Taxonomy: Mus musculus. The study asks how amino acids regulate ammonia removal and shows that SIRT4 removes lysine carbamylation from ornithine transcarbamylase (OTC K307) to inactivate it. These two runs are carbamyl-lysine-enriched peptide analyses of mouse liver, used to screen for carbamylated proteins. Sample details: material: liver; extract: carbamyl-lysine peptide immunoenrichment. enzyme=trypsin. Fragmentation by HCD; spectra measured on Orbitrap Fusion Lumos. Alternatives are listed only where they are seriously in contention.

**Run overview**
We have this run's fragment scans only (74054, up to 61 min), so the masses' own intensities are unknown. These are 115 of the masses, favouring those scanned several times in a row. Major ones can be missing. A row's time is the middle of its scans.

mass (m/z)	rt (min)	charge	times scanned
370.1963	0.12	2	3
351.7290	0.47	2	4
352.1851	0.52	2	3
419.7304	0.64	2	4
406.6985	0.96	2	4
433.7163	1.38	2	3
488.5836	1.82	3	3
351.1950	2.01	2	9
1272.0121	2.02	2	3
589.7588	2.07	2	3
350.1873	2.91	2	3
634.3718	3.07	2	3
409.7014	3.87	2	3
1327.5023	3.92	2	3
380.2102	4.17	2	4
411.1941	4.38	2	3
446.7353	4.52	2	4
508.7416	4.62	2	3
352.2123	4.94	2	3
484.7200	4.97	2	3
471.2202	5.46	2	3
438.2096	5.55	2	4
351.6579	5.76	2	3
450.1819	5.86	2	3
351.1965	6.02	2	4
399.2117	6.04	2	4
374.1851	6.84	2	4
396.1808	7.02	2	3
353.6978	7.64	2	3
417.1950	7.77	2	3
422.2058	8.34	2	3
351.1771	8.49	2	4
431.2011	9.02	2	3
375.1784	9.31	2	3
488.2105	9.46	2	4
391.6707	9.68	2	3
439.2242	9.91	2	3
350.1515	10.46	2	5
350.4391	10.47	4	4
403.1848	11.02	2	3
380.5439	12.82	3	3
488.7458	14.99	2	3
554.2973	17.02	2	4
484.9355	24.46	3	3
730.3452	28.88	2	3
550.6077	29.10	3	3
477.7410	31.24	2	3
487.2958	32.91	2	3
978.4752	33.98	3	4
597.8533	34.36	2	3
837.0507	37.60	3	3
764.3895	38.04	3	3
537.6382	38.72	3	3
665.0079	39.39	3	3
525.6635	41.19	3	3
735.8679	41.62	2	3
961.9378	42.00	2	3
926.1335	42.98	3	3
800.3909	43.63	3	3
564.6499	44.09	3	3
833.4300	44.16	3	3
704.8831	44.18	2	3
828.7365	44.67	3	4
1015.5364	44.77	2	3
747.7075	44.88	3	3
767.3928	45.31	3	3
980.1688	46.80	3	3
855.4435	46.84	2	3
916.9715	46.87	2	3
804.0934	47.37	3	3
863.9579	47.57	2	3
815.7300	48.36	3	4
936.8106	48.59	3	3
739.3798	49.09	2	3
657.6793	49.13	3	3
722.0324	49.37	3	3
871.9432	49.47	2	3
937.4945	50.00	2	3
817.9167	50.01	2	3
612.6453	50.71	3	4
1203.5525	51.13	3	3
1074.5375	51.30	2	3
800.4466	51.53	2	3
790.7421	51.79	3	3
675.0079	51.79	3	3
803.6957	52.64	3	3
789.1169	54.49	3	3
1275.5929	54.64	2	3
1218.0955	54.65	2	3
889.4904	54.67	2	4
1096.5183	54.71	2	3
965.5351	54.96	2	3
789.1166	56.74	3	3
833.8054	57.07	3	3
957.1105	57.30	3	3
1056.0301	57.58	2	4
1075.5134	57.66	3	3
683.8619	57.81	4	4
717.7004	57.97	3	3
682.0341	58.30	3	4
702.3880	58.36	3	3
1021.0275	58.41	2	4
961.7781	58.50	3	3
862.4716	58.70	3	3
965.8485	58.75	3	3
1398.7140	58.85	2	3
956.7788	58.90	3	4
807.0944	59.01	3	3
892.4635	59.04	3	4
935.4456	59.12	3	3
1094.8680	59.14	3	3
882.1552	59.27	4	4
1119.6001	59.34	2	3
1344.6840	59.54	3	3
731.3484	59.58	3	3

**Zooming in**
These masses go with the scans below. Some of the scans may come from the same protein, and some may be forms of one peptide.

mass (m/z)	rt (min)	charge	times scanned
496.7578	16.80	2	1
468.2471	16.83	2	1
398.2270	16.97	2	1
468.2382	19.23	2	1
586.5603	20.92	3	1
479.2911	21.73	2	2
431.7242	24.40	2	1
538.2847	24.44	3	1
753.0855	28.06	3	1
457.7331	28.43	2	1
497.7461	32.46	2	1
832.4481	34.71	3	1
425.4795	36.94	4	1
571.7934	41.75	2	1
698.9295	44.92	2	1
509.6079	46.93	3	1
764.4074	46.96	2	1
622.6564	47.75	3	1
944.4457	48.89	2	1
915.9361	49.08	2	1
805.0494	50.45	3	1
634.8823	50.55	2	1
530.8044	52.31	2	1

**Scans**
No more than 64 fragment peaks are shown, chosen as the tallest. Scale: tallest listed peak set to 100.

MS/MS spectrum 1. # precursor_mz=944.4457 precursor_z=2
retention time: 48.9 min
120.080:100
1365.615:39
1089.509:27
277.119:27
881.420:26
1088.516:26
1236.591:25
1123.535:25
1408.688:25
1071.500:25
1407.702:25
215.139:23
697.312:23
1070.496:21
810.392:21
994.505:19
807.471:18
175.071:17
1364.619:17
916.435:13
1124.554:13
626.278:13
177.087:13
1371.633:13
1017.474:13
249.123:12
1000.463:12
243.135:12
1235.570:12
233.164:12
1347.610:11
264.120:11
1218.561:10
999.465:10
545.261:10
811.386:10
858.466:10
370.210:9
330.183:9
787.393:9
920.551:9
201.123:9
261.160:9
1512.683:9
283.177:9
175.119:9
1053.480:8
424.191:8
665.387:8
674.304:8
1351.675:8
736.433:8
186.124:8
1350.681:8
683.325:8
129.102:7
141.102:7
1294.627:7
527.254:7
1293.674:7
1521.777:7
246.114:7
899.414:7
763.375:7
Peak annotations:
177.087,y2 +SA
264.120,y3 +S
243.135,b2 +EL
787.393,b6
916.435,b7 +E
1017.474,b8 +T
1088.516,b9 +A
1235.570,b10 +F
1364.619,b11 +E
899.414,b7-NH3
999.465,b8-H2O
1000.463,b8-NH3
1070.496,b9-H2O
1071.500,b9-NH3
1218.561,b10-NH3
1347.610,b11-NH3
674.304,b11-NH3^2+
215.139,a2
424.191,internal FEF
545.261,internal TEEK[Carbamidomethyl]
120.080,Imm-F
1089.509,b9 M+1
Interpretation: ELTEEK[Carbamidomethyl]ETAFEFLSSA (70%)
Source protein: Malate dehydrogenase, cytoplasmic (Mdh1, P14152), if the peptide is right

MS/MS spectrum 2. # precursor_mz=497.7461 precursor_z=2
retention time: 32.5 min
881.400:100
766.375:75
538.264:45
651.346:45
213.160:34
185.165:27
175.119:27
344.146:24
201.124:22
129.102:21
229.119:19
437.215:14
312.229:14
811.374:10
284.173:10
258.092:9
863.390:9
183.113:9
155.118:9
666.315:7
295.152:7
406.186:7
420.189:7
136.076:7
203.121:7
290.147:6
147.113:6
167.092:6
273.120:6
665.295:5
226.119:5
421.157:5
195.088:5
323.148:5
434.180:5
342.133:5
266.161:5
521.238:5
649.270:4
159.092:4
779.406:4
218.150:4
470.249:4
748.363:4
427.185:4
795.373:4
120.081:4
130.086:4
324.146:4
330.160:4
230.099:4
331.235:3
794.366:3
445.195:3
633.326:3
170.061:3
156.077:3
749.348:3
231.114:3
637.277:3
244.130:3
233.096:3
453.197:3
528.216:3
Peak annotations:
175.119,y1 +R
290.147,y2 +D
437.215,y3 +F
538.264,y4 +T
651.346,y5 +L
766.375,y6 +D
881.400,y7 +D
229.119,b2 +ID
344.146,b3 +D
273.120,y2-NH3
420.189,y3-NH3
521.238,y4-NH3
748.363,y6-H2O
749.348,y6-NH3
863.390,y7-H2O
201.124,a2
445.195,internal DDLT
120.081,Imm-F
Interpretation: IDDLTFDR (99%)
Source protein: Gamma-butyrobetaine dioxygenase (Bbox1, Q924Y0)

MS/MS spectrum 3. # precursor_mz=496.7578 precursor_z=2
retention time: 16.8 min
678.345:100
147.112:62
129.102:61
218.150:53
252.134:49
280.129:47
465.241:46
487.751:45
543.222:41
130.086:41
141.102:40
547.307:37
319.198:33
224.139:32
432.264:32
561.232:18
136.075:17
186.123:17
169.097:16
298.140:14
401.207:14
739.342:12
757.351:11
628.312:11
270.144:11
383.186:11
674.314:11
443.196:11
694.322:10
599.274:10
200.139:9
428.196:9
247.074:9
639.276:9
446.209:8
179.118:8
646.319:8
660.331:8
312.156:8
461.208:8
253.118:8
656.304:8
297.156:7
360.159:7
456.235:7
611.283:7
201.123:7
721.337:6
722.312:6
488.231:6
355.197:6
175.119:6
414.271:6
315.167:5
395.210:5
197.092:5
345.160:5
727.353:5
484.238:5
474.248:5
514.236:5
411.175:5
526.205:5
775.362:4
Peak annotations:
147.112,y1 +K
218.150,y2 +A
319.198,y3 +T
547.307,y5 +DL
678.345,y6 +M
315.167,b2 +EK[Carbamidomethyl]
446.209,b3 +M
561.232,b4 +D
674.314,b5 +L
775.362,b6 +T
129.102,y1-H2O
130.086,y1-NH3
200.139,y2-H2O
201.123,y2-NH3
414.271,y4-H2O
660.331,y6-H2O
297.156,b2-H2O
298.140,b2-NH3
428.196,b3-H2O
543.222,b4-H2O
656.304,b5-H2O
757.351,b6-H2O
646.319,a5
487.751,p-H2O^2+
247.074,internal MD
360.159,internal MDL
461.208,internal MDLT
Interpretation: EK[Carbamidomethyl]MDLTAK (50%); alternatively [Carbamidomethyl]-EKMDLTAK (25%)
Same sequence; the site is what is uncertain.
Source protein: Malate dehydrogenase, cytoplasmic (Mdh1, P14152), if the peptide is right

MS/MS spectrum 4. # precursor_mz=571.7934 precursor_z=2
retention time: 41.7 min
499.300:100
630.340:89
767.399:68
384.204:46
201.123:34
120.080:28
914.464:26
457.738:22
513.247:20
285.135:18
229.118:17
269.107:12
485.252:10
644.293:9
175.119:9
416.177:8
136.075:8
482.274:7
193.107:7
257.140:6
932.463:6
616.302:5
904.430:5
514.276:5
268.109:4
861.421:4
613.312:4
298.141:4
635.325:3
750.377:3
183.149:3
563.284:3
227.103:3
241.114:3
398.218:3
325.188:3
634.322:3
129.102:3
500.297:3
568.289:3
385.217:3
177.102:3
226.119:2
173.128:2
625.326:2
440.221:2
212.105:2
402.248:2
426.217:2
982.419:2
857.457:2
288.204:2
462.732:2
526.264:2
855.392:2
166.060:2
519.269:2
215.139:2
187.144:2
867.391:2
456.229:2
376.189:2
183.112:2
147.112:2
Peak annotations:
175.119,y1 +R
288.204,y2 +L
402.248,y3 +N
499.300,y4 +P
630.340,y5 +M
767.399,y6 +H
384.204,y6^2+
914.464,y7 +F
457.738,y7^2+
514.276,y8^2+ +L
229.118,b2 +DL
376.189,b3 +F
513.247,b4 +H
644.293,b5 +M
855.392,b7 +PN
385.217,y3-NH3
482.274,y4-NH3
613.312,y5-NH3
750.377,y6-NH3
201.123,a2
485.252,a4
563.284,p-NH3^2+
212.105,internal PN
241.114,internal HM-CO
257.140,internal FH-CO
269.107,internal HM
285.135,internal FH
325.188,internal PNL
398.218,internal LFH
416.177,internal FHM
456.229,internal MPNL
120.080,Imm-F
Interpretation: DLFHMPNLR (99%)
Source protein: Solute carrier family 22 (organic cation transporter), member 26 (Slc22a26, Q91WJ2)

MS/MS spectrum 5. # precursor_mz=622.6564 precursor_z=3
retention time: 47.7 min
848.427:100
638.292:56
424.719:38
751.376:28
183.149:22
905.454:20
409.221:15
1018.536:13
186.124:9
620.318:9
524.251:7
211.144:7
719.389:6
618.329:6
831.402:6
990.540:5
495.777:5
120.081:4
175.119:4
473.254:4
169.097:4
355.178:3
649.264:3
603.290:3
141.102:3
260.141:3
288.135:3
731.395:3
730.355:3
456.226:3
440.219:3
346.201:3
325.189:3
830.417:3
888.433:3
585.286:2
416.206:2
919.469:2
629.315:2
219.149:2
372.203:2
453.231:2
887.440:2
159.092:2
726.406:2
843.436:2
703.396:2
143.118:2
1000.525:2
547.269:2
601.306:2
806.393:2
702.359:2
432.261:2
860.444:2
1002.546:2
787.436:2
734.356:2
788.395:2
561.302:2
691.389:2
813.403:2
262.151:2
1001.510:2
Peak annotations:
175.119,y1 +R
262.151,y2 +S
409.221,y3 +F
524.251,y4 +D
638.292,y5 +N
751.376,y6 +I
288.135,b2 +TW
473.254,b3 +K[Carbamidomethyl]
620.318,b4 +F
719.389,b5 +V
848.427,b6 +E
424.719,b6^2+
905.454,b7 +G
453.231,b7^2+
1018.536,b8 +L
734.356,y6-NH3
456.226,b3-NH3
603.290,b4-NH3
702.359,b5-NH3
830.417,b6-H2O
831.402,b6-NH3
416.206,b6-NH3^2+
887.440,b7-H2O
888.433,b7-NH3
1000.525,b8-H2O
1001.510,b8-NH3
260.141,a2
990.540,a8
183.149,internal LP-CO
211.144,internal LP
325.189,internal PIN
372.203,internal WK[Carbamidomethyl]
432.261,internal K[Carbamidomethyl]FV
561.302,internal K[Carbamidomethyl]FVE
120.081,Imm-F
159.092,Imm-W
Interpretation: TWK[Carbamidomethyl]FVEGLPINDFSR (80%); alternatively [Carbamidomethyl]-TWKFVEGLPINDFSR (10%)
Same sequence; the site is what is uncertain.
Source protein: Malate dehydrogenase, cytoplasmic (Mdh1, P14152)

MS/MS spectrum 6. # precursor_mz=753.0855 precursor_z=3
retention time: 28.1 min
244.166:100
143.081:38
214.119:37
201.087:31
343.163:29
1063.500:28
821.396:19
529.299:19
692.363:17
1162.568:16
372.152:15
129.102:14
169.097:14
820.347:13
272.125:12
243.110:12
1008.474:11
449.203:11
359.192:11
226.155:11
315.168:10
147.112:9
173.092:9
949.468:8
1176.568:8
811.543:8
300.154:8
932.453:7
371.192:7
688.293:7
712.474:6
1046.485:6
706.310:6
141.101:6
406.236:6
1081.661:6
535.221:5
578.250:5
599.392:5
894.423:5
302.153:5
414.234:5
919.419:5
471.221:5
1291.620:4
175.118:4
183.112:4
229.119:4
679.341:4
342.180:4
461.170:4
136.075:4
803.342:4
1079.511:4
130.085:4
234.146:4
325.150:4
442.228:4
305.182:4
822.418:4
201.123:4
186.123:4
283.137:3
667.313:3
Peak annotations:
147.112,y1 +K
234.146,y2 +S
305.182,y3 +A
406.236,y4 +T
679.341,y6 +C[Carbamidomethyl]L
894.423,y8 +TN
1008.474,y9 +N
1079.511,y10 +A
1176.568,y11 +P
599.392,b5
712.474,b6 +I
811.543,b7 +V
1081.661,b10 +VGN
129.102,y1-H2O
130.085,y1-NH3
Interpretation: K[Carbamidomethyl]SVKVIVVGNPANTNC[Carbamidomethyl]LTASK (25%); alternatively KSVK[Carbamidomethyl]VIVVGNPANTNC[Carbamidomethyl]LTASK (10%)
Same sequence; the site is what is uncertain.
Source protein: Malate dehydrogenase, cytoplasmic (Mdh1, P14152), if the peptide is right

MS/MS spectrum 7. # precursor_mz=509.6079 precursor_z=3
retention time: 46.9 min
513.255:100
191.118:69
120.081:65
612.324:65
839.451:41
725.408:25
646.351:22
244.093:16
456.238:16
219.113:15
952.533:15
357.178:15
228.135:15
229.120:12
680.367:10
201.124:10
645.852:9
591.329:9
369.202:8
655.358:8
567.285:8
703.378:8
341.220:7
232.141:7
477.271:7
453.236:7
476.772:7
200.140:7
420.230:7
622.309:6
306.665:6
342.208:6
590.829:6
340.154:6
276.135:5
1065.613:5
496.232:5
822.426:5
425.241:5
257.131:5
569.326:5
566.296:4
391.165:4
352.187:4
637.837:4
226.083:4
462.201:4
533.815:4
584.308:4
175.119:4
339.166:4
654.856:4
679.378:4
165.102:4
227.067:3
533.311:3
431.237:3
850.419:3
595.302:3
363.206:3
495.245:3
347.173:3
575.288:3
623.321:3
Peak annotations:
175.119,y1 +R
232.141,y2 +G
369.202,y3 +H
456.238,y4 +S
513.255,y5 +G
257.131,y5^2+
612.324,y6 +V
306.665,y6^2+
725.408,y7 +L
363.206,y7^2+
839.451,y8 +N
420.230,y8^2+
952.533,y9 +L
476.772,y9^2+
1065.613,y10 +L
533.311,y10^2+
590.829,y11^2+ +D
654.856,y12^2+ +Q
219.113,b2 +AF
347.173,b3 +Q
462.201,b4 +D
575.288,b5 +L
495.245,y5-H2O
496.232,y5-NH3
595.302,y6-NH3
822.426,y8-NH3
645.852,y12-H2O^2+
646.351,y12-NH3^2+
191.118,a2
200.140,internal LN-CO
201.124,internal DL-CO
228.135,internal LN
229.120,internal DL
244.093,internal QD
276.135,internal FQ
341.220,internal LLN
357.178,internal QDL
391.165,internal FQD
120.081,Imm-F
477.271,y9^2+ M+1
533.815,y10^2+ M+1
Interpretation: AFQDLLNLVGSHGR (99%)
Source protein: Solute carrier family 22 (organic cation transporter), member 26 (Slc22a26, Q91WJ2)

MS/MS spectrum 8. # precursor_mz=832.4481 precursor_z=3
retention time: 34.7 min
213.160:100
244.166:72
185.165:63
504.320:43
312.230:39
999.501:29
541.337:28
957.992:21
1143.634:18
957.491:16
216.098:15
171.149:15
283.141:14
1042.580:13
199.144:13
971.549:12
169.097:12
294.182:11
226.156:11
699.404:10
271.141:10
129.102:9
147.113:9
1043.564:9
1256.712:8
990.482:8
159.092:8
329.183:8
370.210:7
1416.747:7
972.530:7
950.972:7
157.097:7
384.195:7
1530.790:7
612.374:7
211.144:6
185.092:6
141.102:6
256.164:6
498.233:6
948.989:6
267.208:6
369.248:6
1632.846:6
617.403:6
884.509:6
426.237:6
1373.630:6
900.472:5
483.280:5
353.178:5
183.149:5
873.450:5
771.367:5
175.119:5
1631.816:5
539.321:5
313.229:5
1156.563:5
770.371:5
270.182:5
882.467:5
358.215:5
Peak annotations:
147.113,y1 +K
244.166,y2 +P
541.337,y5 +PSI
612.374,y6 +A
699.404,y7 +S
884.509,y8 +K[Carbamidomethyl]
971.549,y9 +S
1042.580,y10 +A
1143.634,y11 +T
1256.712,y12 +L
1416.747,y13 +C[Carbamidomethyl]
1530.790,y14 +N
1631.816,y15 +T
873.450,y16^2+ +N
957.491,y18^2+ +PA
213.160,b2 +VI
312.230,b3 +V
129.102,y1-H2O
226.156,y2-H2O
948.989,y18-NH3^2+
185.165,a2
141.102,internal PA-CO
157.097,internal VG
169.097,internal PA
171.149,internal VV-CO
183.149,internal IP-CO
185.092,internal PS
199.144,internal VV
211.144,internal IP
216.098,internal NT
256.164,internal VVG
271.141,internal VGN
283.141,internal NPA
369.248,internal IVVG
370.210,internal VVGN
498.233,internal PANTN
957.992,y18^2+ M+1
Interpretation: VIVVGNPANTNC[Carbamidomethyl]LTASK[Carbamidomethyl]SAPSIPK (90%)
Source protein: Malate dehydrogenase, cytoplasmic (Mdh1, P14152)

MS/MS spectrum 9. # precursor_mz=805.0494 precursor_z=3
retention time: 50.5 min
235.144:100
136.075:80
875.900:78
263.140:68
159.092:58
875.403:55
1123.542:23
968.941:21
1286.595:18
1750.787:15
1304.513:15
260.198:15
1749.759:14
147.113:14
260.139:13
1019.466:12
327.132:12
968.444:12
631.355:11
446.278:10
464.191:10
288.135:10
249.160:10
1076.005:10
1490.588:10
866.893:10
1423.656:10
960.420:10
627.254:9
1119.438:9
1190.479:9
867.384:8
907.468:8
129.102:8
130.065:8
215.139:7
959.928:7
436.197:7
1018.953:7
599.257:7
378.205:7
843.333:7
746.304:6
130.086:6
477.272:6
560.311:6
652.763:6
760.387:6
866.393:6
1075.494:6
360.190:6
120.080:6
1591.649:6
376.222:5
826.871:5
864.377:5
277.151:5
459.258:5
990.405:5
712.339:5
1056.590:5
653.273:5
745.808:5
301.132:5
Peak annotations:
147.113,y1 +K
260.198,y2 +L
446.278,y3 +W
560.311,y4 +N
631.355,y5 +A
760.387,y6 +E
907.468,y7 +F
1123.542,y9 +SE
1286.595,y10 +Y
1423.656,y11 +H
712.339,y11^2+
1749.759,y14 +PND
875.403,y14^2+
968.444,y15^2+ +W
1018.953,y16^2+ +T
1075.494,y17^2+ +I
263.140,b2 +VY
376.222,b3 +I
477.272,b4 +T
826.871,b13^2+
129.102,y1-H2O
130.086,y1-NH3
1019.466,y8-NH3
866.393,y14-H2O^2+
866.893,y14-NH3^2+
959.928,y15-NH3^2+
459.258,b4-H2O
235.144,a2
215.139,internal IT
260.139,internal TW-CO
288.135,internal TW
301.132,internal HY
327.132,internal PND
360.190,internal YIT-H2O
378.205,internal YIT
464.191,internal PNDH
627.254,internal PNDHY
120.080,Imm-F
136.075,Imm-Y
159.092,Imm-W
875.900,y14^2+ M+1
968.941,y15^2+ M+1
Interpretation: VYITWPNDHYSEFEANWLK selected as M+1 (99%)
Source protein: Gamma-butyrobetaine dioxygenase (Bbox1, Q924Y0)

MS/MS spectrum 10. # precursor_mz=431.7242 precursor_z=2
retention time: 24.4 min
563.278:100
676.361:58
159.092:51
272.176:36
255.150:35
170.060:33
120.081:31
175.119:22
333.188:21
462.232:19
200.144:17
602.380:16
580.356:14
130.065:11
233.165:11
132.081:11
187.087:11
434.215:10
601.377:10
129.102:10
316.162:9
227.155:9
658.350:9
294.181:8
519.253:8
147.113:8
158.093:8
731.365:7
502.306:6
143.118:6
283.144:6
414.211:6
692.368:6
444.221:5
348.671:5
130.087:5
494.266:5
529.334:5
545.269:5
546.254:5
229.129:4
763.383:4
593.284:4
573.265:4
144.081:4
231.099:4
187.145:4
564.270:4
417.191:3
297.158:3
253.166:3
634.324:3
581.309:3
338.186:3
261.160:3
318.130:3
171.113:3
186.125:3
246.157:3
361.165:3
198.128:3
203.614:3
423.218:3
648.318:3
Peak annotations:
175.119,y1 +R
246.157,y2 +A
333.188,y3 +S
462.232,y4 +E
563.278,y5 +T
676.361,y6 +L
158.093,y1-NH3
229.129,y2-NH3
316.162,y3-NH3
444.221,y4-H2O
545.269,y5-H2O
546.254,y5-NH3
658.350,y6-H2O
272.176,a2
231.099,internal TE
318.130,internal TES
159.092,Imm-W
Interpretation: WLTESAR (99%)
Source protein: Solute carrier family 22 (organic cation transporter), member 26 (Slc22a26, Q91WJ2)

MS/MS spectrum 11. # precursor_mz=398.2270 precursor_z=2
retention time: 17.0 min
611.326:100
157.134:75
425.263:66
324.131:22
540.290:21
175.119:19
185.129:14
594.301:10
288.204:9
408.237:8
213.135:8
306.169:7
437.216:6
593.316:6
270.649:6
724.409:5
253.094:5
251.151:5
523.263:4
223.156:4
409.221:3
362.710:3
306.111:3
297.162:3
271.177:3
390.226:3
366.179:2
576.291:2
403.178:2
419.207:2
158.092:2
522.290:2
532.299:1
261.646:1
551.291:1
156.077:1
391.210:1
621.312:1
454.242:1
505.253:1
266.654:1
Peak annotations:
175.119,y1 +R
288.204,y2 +I
425.263,y3 +H
540.290,y4 +D
270.649,y4^2+
611.326,y5 +A
306.169,y5^2+
724.409,y6 +I
362.710,y6^2+
185.129,b2 +AI
158.092,y1-NH3
271.177,y2-NH3
408.237,y3-NH3
523.263,y4-NH3
261.646,y4-H2O^2+
593.316,y5-H2O
594.301,y5-NH3
297.162,y5-H2O^2+
157.134,a2
223.156,internal HI-CO
251.151,internal HI
253.094,internal DH
324.131,internal ADH
366.179,internal DHI
437.216,internal IADH
Interpretation: AIADHIR (99%)
Source protein: Malate dehydrogenase, cytoplasmic (Mdh1, P14152)

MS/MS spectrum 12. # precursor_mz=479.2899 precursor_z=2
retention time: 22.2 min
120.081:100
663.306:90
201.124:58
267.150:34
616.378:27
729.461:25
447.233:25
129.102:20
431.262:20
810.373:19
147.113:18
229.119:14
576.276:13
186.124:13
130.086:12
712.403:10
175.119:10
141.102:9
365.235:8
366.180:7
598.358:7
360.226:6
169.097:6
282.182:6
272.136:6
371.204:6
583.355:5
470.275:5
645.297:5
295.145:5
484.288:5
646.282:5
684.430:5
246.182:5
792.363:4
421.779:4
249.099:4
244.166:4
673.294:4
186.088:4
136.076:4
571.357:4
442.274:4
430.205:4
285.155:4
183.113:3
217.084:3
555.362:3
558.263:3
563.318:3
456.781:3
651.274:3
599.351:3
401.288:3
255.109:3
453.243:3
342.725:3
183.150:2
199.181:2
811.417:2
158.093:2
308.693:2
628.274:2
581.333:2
Peak annotations:
147.113,y1 +K
246.182,y2 +V
360.226,y3 +N
431.262,y4 +A
616.378,y5 +K[Carbamidomethyl]
308.693,y5^2+
729.461,y6 +L
365.235,y6^2+
421.779,y7^2+ +L
229.119,b2 +DL
598.358,b5 +LK[Carbamidomethyl]A
712.403,b6 +N
129.102,y1-H2O
130.086,y1-NH3
599.351,y5-NH3
581.333,b5-NH3
201.124,a2
285.155,internal ANV
371.204,internal K[Carbamidomethyl]AN
470.275,internal K[Carbamidomethyl]ANV
484.288,internal LK[Carbamidomethyl]AN
Interpretation: DLLK[Carbamidomethyl]ANVK (75%)
Source protein: Malate dehydrogenase, cytoplasmic (Mdh1, P14152), if the peptide is right

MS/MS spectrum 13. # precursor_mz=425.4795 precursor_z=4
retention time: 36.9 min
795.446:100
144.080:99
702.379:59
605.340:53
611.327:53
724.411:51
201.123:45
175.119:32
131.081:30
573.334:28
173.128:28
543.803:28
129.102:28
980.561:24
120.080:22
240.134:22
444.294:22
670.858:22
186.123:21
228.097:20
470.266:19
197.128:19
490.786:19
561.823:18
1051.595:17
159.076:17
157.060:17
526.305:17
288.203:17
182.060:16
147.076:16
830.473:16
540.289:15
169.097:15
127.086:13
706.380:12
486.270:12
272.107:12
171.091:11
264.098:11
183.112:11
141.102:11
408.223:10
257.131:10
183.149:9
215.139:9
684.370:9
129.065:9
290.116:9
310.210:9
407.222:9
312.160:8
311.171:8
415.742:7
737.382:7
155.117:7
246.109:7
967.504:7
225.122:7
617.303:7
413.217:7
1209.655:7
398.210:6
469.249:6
Against scan 11, the neutral mass is about 903.45 Da heavier. Shared peaks include that scan's y1, y2, y4, y5 and y6.
Peak annotations:
175.119,y1 +R
288.203,y2 +I
540.289,y4 +DH
611.327,y5 +A
724.411,y6 +I
795.446,y7 +A
980.561,y8 +K[Carbamidomethyl]
490.786,y8^2+
1051.595,y9 +A
526.305,y9^2+
561.823,y10^2+ +A
605.340,y11^2+ +S
670.858,y12^2+ +M
706.380,y13^2+ +A
201.123,b2 +LS
183.112,b2-H2O
173.128,a2
131.081,internal SA-CO
159.076,internal SA
228.097,internal SSA-H2O
246.109,internal SSA
272.107,internal SAM-H2O
290.116,internal SAM
Interpretation: LSSAMSAAK[Carbamidomethyl]AIADHIR (90%)
Source protein: Malate dehydrogenase, cytoplasmic (Mdh1, P14152)

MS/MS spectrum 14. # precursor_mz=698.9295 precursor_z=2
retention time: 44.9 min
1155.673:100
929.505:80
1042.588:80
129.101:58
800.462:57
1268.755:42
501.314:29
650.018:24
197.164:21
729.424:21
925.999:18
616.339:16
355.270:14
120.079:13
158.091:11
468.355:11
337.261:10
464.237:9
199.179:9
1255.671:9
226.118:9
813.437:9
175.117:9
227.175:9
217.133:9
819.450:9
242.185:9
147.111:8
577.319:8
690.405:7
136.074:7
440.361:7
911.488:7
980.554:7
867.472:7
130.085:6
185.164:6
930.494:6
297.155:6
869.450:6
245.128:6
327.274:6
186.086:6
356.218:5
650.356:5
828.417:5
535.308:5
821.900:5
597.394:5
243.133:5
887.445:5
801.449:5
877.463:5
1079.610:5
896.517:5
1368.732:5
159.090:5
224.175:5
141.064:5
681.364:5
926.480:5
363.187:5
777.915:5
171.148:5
Peak annotations:
175.117,y1 +R
501.314,y4 +VNI
616.339,y5 +D
729.424,y6 +L
800.462,y7 +A
929.505,y8 +E
1042.588,y9 +L
1155.673,y10 +L
1268.755,y11 +L
242.185,b2 +KL
355.270,b3 +L
468.355,b4 +L
597.394,b5 +E
158.091,y1-NH3
911.488,y8-H2O
224.175,b2-H2O
337.261,b3-H2O
327.274,a3
440.361,a4
199.179,internal LL-CO
227.175,internal LL
243.133,internal LE
356.218,internal LLE
Interpretation: KLLLEALDVNIR (99%)
Source protein: Gamma-butyrobetaine dioxygenase (Bbox1, Q924Y0)

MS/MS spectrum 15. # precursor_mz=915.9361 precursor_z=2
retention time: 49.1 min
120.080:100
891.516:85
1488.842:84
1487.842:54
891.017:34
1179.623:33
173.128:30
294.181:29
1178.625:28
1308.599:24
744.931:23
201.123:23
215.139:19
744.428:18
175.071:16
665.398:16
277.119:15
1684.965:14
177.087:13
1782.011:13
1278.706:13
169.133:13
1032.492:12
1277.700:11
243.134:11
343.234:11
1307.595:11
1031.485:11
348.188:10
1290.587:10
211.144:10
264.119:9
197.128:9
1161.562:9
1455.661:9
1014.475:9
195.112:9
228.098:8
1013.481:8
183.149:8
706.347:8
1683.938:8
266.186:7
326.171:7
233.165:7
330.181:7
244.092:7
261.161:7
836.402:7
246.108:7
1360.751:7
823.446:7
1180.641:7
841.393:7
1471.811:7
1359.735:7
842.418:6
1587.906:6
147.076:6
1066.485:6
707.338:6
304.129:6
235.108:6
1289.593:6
Peak annotations:
177.087,y2 +SA
264.119,y3 +S
243.134,b2 +EL
1031.485,b9
1307.595,b11 +FE
246.108,y3-H2O
842.418,y15-H2O^2+
326.171,b3-H2O
841.393,b7-H2O
1013.481,b9-H2O
1289.593,b11-H2O
1290.587,b11-NH3
215.139,a2
120.080,Imm-F
1014.475,b9-H2O M+1
1032.492,b9 M+1
Interpretation: ELTEEKETAFEFLSSA (90%)
Source protein: Malate dehydrogenase, cytoplasmic (Mdh1, P14152)
Another precursor seems to contribute: SLFSSAENEPPVPLVGNWRPPQPVK, 3+, precursor 915.82. Ions: b2 201.123, y3 343.234, b3 348.188, y6 665.398, y11 1277.700, y13 1487.842

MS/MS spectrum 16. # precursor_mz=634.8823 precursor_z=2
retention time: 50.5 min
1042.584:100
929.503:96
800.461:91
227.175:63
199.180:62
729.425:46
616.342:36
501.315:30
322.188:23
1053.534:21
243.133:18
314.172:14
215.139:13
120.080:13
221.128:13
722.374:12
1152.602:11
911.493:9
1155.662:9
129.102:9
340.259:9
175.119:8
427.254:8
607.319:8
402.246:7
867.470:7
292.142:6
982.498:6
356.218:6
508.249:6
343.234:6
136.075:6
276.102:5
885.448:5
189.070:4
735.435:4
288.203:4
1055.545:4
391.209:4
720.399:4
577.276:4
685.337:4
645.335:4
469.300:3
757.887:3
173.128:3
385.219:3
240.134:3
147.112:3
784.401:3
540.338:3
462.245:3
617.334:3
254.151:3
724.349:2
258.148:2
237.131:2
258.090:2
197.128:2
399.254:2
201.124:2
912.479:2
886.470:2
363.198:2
Against scan 14, the neutral mass is about 128.09 Da lighter. Recurring here: scan 14's y1, y4, y5, y6, y7, y8, y9 and y10. Shifted by that mass: that scan's b3 to 227.175 (b2 here), b4 to 340.259 (b3 here), b5 to 469.300 (b4 here).
Peak annotations:
175.119,y1 +R
288.203,y2 +I
402.246,y3 +N
501.315,y4 +V
616.342,y5 +D
729.425,y6 +L
800.461,y7 +A
929.503,y8 +E
1042.584,y9 +L
1155.662,y10 +L
227.175,b2 +LL
340.259,b3 +L
469.300,b4 +E
540.338,b5 +A
385.219,y3-NH3
911.493,y8-H2O
912.479,y8-NH3
199.180,a2
215.139,internal LE-CO
243.133,internal LE
314.172,internal LEA
356.218,internal LLE
427.254,internal LLEA
Interpretation: LLLEALDVNIR (99%)
Source protein: Gamma-butyrobetaine dioxygenase (Bbox1, Q924Y0)

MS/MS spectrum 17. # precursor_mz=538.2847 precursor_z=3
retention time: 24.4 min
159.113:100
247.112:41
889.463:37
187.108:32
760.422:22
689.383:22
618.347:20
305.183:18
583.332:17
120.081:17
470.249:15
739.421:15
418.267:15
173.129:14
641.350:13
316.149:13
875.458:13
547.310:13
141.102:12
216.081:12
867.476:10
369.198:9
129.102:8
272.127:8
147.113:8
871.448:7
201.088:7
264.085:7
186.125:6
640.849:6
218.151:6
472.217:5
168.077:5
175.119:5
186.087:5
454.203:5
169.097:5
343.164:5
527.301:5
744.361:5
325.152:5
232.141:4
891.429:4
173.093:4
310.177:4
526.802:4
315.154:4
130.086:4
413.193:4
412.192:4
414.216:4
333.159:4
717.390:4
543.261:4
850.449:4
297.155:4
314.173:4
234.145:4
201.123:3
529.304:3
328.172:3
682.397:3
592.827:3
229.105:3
Peak annotations:
175.119,y1 +R
232.141,y2 +G
369.198,y3 +H
470.249,y4 +T
583.332,y5 +L
682.397,y6 +V
739.421,y7 +G
867.476,y8 +Q
526.802,y9^2+ +K[Carbamidomethyl]
640.849,y11^2+ +PM
186.087,b2 +QG
333.159,b3 +F
850.449,y8-NH3
168.077,b2-H2O
120.081,Imm-F
527.301,y9^2+ M+1
Interpretation: QGFPMK[Carbamidomethyl]QGVLTHGR (90%)
Source protein: Small ribosomal subunit protein eS6 (Rps6, P62754)

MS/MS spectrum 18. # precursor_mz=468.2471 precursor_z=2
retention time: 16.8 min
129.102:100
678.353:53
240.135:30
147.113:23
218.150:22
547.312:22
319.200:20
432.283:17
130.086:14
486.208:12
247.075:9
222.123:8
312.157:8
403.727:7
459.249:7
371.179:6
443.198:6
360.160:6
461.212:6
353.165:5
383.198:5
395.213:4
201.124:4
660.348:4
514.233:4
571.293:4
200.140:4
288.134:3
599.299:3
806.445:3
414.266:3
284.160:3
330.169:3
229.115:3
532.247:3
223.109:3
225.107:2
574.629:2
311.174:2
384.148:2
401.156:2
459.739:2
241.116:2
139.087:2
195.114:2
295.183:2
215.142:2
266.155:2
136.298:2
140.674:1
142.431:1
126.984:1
Peak annotations:
147.113,y1 +K
218.150,y2 +A
319.200,y3 +T
432.283,y4 +L
547.312,y5 +D
678.353,y6 +M
806.445,y7 +K
403.727,y7^2+
129.102,y1-H2O
130.086,y1-NH3
200.140,y2-H2O
201.124,y2-NH3
660.348,y6-H2O
395.213,y7-NH3^2+
240.135,b2-H2O
241.116,b2-NH3
371.179,b3-H2O
486.208,b4-H2O
459.249,p-H2O^2+
459.739,p-NH3^2+
215.142,internal LT
247.075,internal MD
312.157,internal DLT-H2O
330.169,internal DLT
360.160,internal MDL
Interpretation: EKMDLTAK (99%)
Source protein: Malate dehydrogenase, cytoplasmic (Mdh1, P14152)

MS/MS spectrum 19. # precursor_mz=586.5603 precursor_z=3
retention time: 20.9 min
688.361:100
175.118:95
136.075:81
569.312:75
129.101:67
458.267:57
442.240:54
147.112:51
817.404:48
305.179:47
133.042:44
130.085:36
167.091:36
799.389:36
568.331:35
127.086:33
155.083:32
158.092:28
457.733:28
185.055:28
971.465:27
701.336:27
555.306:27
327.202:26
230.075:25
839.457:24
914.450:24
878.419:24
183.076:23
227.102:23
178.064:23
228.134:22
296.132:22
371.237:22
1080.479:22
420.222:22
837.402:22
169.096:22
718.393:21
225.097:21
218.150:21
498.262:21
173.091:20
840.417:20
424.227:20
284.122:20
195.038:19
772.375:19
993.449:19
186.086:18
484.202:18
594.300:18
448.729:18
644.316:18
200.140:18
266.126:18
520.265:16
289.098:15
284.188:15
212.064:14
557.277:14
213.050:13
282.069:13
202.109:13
Peak annotations:
147.112,y1 +K
218.150,y2 +A
305.179,y3 +S
442.240,y4 +H
718.393,y6 +YL
878.419,y7 +C[Carbamidomethyl]
993.449,y8 +D
1080.479,y9 +S
230.075,b2 +DN
129.101,y1-H2O
130.085,y1-NH3
200.140,y2-H2O
424.227,y4-H2O
212.064,b2-H2O
213.050,b2-NH3
296.132,internal HSA
133.042,Imm-C(cam)
136.075,Imm-Y
Interpretation: DNC[Carbamidomethyl]QC[Carbamidomethyl]SDC[Carbamidomethyl]YLHSAK (99%)
Source protein: Gamma-butyrobetaine dioxygenase (Bbox1, Q924Y0)

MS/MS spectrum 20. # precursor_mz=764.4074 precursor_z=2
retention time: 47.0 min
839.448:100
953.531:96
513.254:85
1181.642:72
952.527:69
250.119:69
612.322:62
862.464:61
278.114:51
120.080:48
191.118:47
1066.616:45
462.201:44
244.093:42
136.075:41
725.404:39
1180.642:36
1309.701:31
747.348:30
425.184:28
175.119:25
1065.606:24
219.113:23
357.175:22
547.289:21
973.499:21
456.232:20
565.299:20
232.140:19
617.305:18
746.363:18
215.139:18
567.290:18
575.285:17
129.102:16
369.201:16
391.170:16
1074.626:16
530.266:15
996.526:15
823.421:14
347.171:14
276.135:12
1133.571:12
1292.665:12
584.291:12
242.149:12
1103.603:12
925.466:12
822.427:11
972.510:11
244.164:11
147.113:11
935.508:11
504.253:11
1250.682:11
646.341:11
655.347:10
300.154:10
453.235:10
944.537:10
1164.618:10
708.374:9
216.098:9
Peak annotations:
175.119,y1 +R
232.140,y2 +G
369.201,y3 +H
456.232,y4 +S
513.254,y5 +G
612.322,y6 +V
725.404,y7 +L
839.448,y8 +N
952.527,y9 +L
1065.606,y10 +L
1180.642,y11 +D
219.113,b2 +AF
347.171,b3 +Q
462.201,b4 +D
575.285,b5 +L
708.374,y7-NH3
822.427,y8-NH3
935.508,y9-NH3
646.341,y12-NH3^2+
191.118,a2
547.289,a5
216.098,internal QD-CO
244.093,internal QD
276.135,internal FQ
357.175,internal QDL
120.080,Imm-F
953.531,y9 M+1
1066.616,y10 M+1
1181.642,y11 M+1
Interpretation: AFQDLLNLVGSHGR selected as M+1 (99%)
Source protein: Solute carrier family 22 (organic cation transporter), member 26 (Slc22a26, Q91WJ2)

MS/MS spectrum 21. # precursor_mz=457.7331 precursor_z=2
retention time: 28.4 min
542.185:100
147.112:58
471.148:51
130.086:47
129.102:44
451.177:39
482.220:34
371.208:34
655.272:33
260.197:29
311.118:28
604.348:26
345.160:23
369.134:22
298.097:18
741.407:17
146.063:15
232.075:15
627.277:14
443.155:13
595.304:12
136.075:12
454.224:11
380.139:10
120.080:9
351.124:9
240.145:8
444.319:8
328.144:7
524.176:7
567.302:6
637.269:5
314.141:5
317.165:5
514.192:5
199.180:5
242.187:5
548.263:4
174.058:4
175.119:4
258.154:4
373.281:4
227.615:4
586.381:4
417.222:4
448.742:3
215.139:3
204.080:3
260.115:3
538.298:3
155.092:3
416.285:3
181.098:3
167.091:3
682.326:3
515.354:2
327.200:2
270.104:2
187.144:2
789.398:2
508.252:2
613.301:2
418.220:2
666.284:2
Peak annotations:
147.112,y1 +K
260.197,y2 +L
373.281,y3 +I
444.319,y4 +A
604.348,y5 +C[Carbamidomethyl]
741.407,y6 +H
371.208,y6^2+
174.058,b1 +[Acetyl]-M
311.118,b2 +H
471.148,b3 +C[Carbamidomethyl]
542.185,b4 +A
655.272,b5 +I
129.102,y1-H2O
130.086,y1-NH3
242.187,y2-H2O
524.176,b4-H2O
146.063,a1
443.155,a3
514.192,a4
627.277,a5
204.080,internal C[Carbamidomethyl]A-CO
232.075,internal C[Carbamidomethyl]A
270.104,internal HC[Carbamidomethyl]-CO
298.097,internal HC[Carbamidomethyl]
345.160,internal C[Carbamidomethyl]AI
369.134,internal HC[Carbamidomethyl]A
482.220,internal HC[Carbamidomethyl]AI
Interpretation: [Acetyl]-MHC[Carbamidomethyl]AILK (99%)
Source protein: Gamma-butyrobetaine dioxygenase (Bbox1, Q924Y0)

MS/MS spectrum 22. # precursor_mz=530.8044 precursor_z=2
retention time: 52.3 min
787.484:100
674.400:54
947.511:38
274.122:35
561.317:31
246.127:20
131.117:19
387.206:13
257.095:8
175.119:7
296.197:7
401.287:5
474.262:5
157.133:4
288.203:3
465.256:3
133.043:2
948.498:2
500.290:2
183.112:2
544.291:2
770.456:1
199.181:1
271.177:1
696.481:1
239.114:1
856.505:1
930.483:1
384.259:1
Peak annotations:
175.119,y1 +R
288.203,y2 +L
401.287,y3 +L
561.317,y4 +C[Carbamidomethyl]
674.400,y5 +L
787.484,y6 +L
947.511,y7 +C[Carbamidomethyl]
474.262,y7^2+
274.122,b2 +LC[Carbamidomethyl]
387.206,b3 +L
500.290,b4 +L
271.177,y2-NH3
384.259,y3-NH3
544.291,y4-NH3
770.456,y6-NH3
930.483,y7-NH3
246.127,a2
133.043,Imm-C(cam)
Interpretation: LC[Carbamidomethyl]LLC[Carbamidomethyl]LLR (99%)
Source protein: Solute carrier family 22 (organic cation transporter), member 26 (Slc22a26, Q91WJ2)

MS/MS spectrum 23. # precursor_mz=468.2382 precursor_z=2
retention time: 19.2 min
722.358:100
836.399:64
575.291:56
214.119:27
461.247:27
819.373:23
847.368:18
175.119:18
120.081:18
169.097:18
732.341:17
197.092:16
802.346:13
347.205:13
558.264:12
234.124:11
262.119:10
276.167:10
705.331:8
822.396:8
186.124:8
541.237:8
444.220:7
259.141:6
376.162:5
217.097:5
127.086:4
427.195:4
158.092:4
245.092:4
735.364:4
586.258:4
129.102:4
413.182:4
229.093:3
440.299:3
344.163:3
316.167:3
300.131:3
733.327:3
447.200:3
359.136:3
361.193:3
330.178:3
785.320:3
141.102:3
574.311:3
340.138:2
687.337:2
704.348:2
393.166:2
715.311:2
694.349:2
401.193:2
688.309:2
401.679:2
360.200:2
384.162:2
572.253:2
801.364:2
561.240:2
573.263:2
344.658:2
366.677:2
Peak annotations:
175.119,y1 +R
276.167,y2 +T
347.205,y3 +A
461.247,y4 +N
575.291,y5 +N
722.358,y6 +F
836.399,y7 +N
214.119,b2 +VN
158.092,y1-NH3
259.141,y2-NH3
330.178,y3-NH3
444.220,y4-NH3
558.264,y5-NH3
704.348,y6-H2O
705.331,y6-NH3
819.373,y7-NH3
197.092,b2-NH3
344.163,b3-NH3
186.124,a2
229.093,internal NN
234.124,internal NF-CO
262.119,internal NF
300.131,internal NNA
376.162,internal NFN
447.200,internal FNNA
120.081,Imm-F
Interpretation: VNFNNATR (99%)
Source protein: Gamma-butyrobetaine dioxygenase (Bbox1, Q924Y0)

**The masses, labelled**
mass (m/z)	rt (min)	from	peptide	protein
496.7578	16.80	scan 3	EK[Carbamidomethyl]MDLTAK (uncertain)	Mdh1, if the peptide is right
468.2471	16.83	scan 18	EKMDLTAK	Mdh1
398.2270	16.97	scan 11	AIADHIR	Mdh1
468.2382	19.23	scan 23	VNFNNATR	Bbox1
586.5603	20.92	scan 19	DNC[Carbamidomethyl]QC[Carbamidomethyl]SDC[Carbamidomethyl]YLHSAK	Bbox1
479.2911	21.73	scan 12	DLLK[Carbamidomethyl]ANVK (uncertain)	Mdh1, if the peptide is right
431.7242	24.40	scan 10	WLTESAR	Slc22a26
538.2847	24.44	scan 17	QGFPMK[Carbamidomethyl]QGVLTHGR	Rps6
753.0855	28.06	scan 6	K[Carbamidomethyl]SVKVIVVGNPANTNC[Carbamidomethyl]LTASK (only a guess)	Mdh1, if the peptide is right
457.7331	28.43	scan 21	[Acetyl]-MHC[Carbamidomethyl]AILK	Bbox1
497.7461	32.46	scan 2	IDDLTFDR	Bbox1
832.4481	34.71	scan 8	VIVVGNPANTNC[Carbamidomethyl]LTASK[Carbamidomethyl]SAPSIPK	Mdh1
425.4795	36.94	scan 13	LSSAMSAAK[Carbamidomethyl]AIADHIR	Mdh1
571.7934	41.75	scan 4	DLFHMPNLR	Slc22a26
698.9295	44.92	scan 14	KLLLEALDVNIR	Bbox1
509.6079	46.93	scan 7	AFQDLLNLVGSHGR	Slc22a26
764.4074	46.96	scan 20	AFQDLLNLVGSHGR selected as M+1	Slc22a26
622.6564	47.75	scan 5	TWK[Carbamidomethyl]FVEGLPINDFSR (site uncertain)	Mdh1
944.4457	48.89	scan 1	ELTEEK[Carbamidomethyl]ETAFEFLSSA (uncertain)	Mdh1, if the peptide is right
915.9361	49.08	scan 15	ELTEEKETAFEFLSSA	Mdh1
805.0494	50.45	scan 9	VYITWPNDHYSEFEANWLK selected as M+1	Bbox1
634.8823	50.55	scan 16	LLLEALDVNIR	Bbox1
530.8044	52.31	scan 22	LC[Carbamidomethyl]LLC[Carbamidomethyl]LLR	Slc22a26

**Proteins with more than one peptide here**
- Scans 2, 9, 14, 16, 19, 21 and 23: 7 peptides of Gamma-butyrobetaine dioxygenase (Bbox1, Q924Y0). These scans cover residues 1-7, 36-49, 52-71, 74-92 and 289-296 of its 387 residues.
- Scans 4, 7, 10, 20 and 22: 4 peptides of Solute carrier family 22 (organic cation transporter), member 26 (Slc22a26, Q91WJ2). These scans cover residues 2-15, 278-284, 339-347 and 350-357 of its 552 residues.
- Scans 5, 8, 11, 13, 15 and 18: 6 peptides of Malate dehydrogenase, cytoplasmic (Mdh1, P14152). These scans cover residues 126-149, 240-255 and 296-334 of its 334 residues. Scans 1, 3, 6 and 12 may belong here too.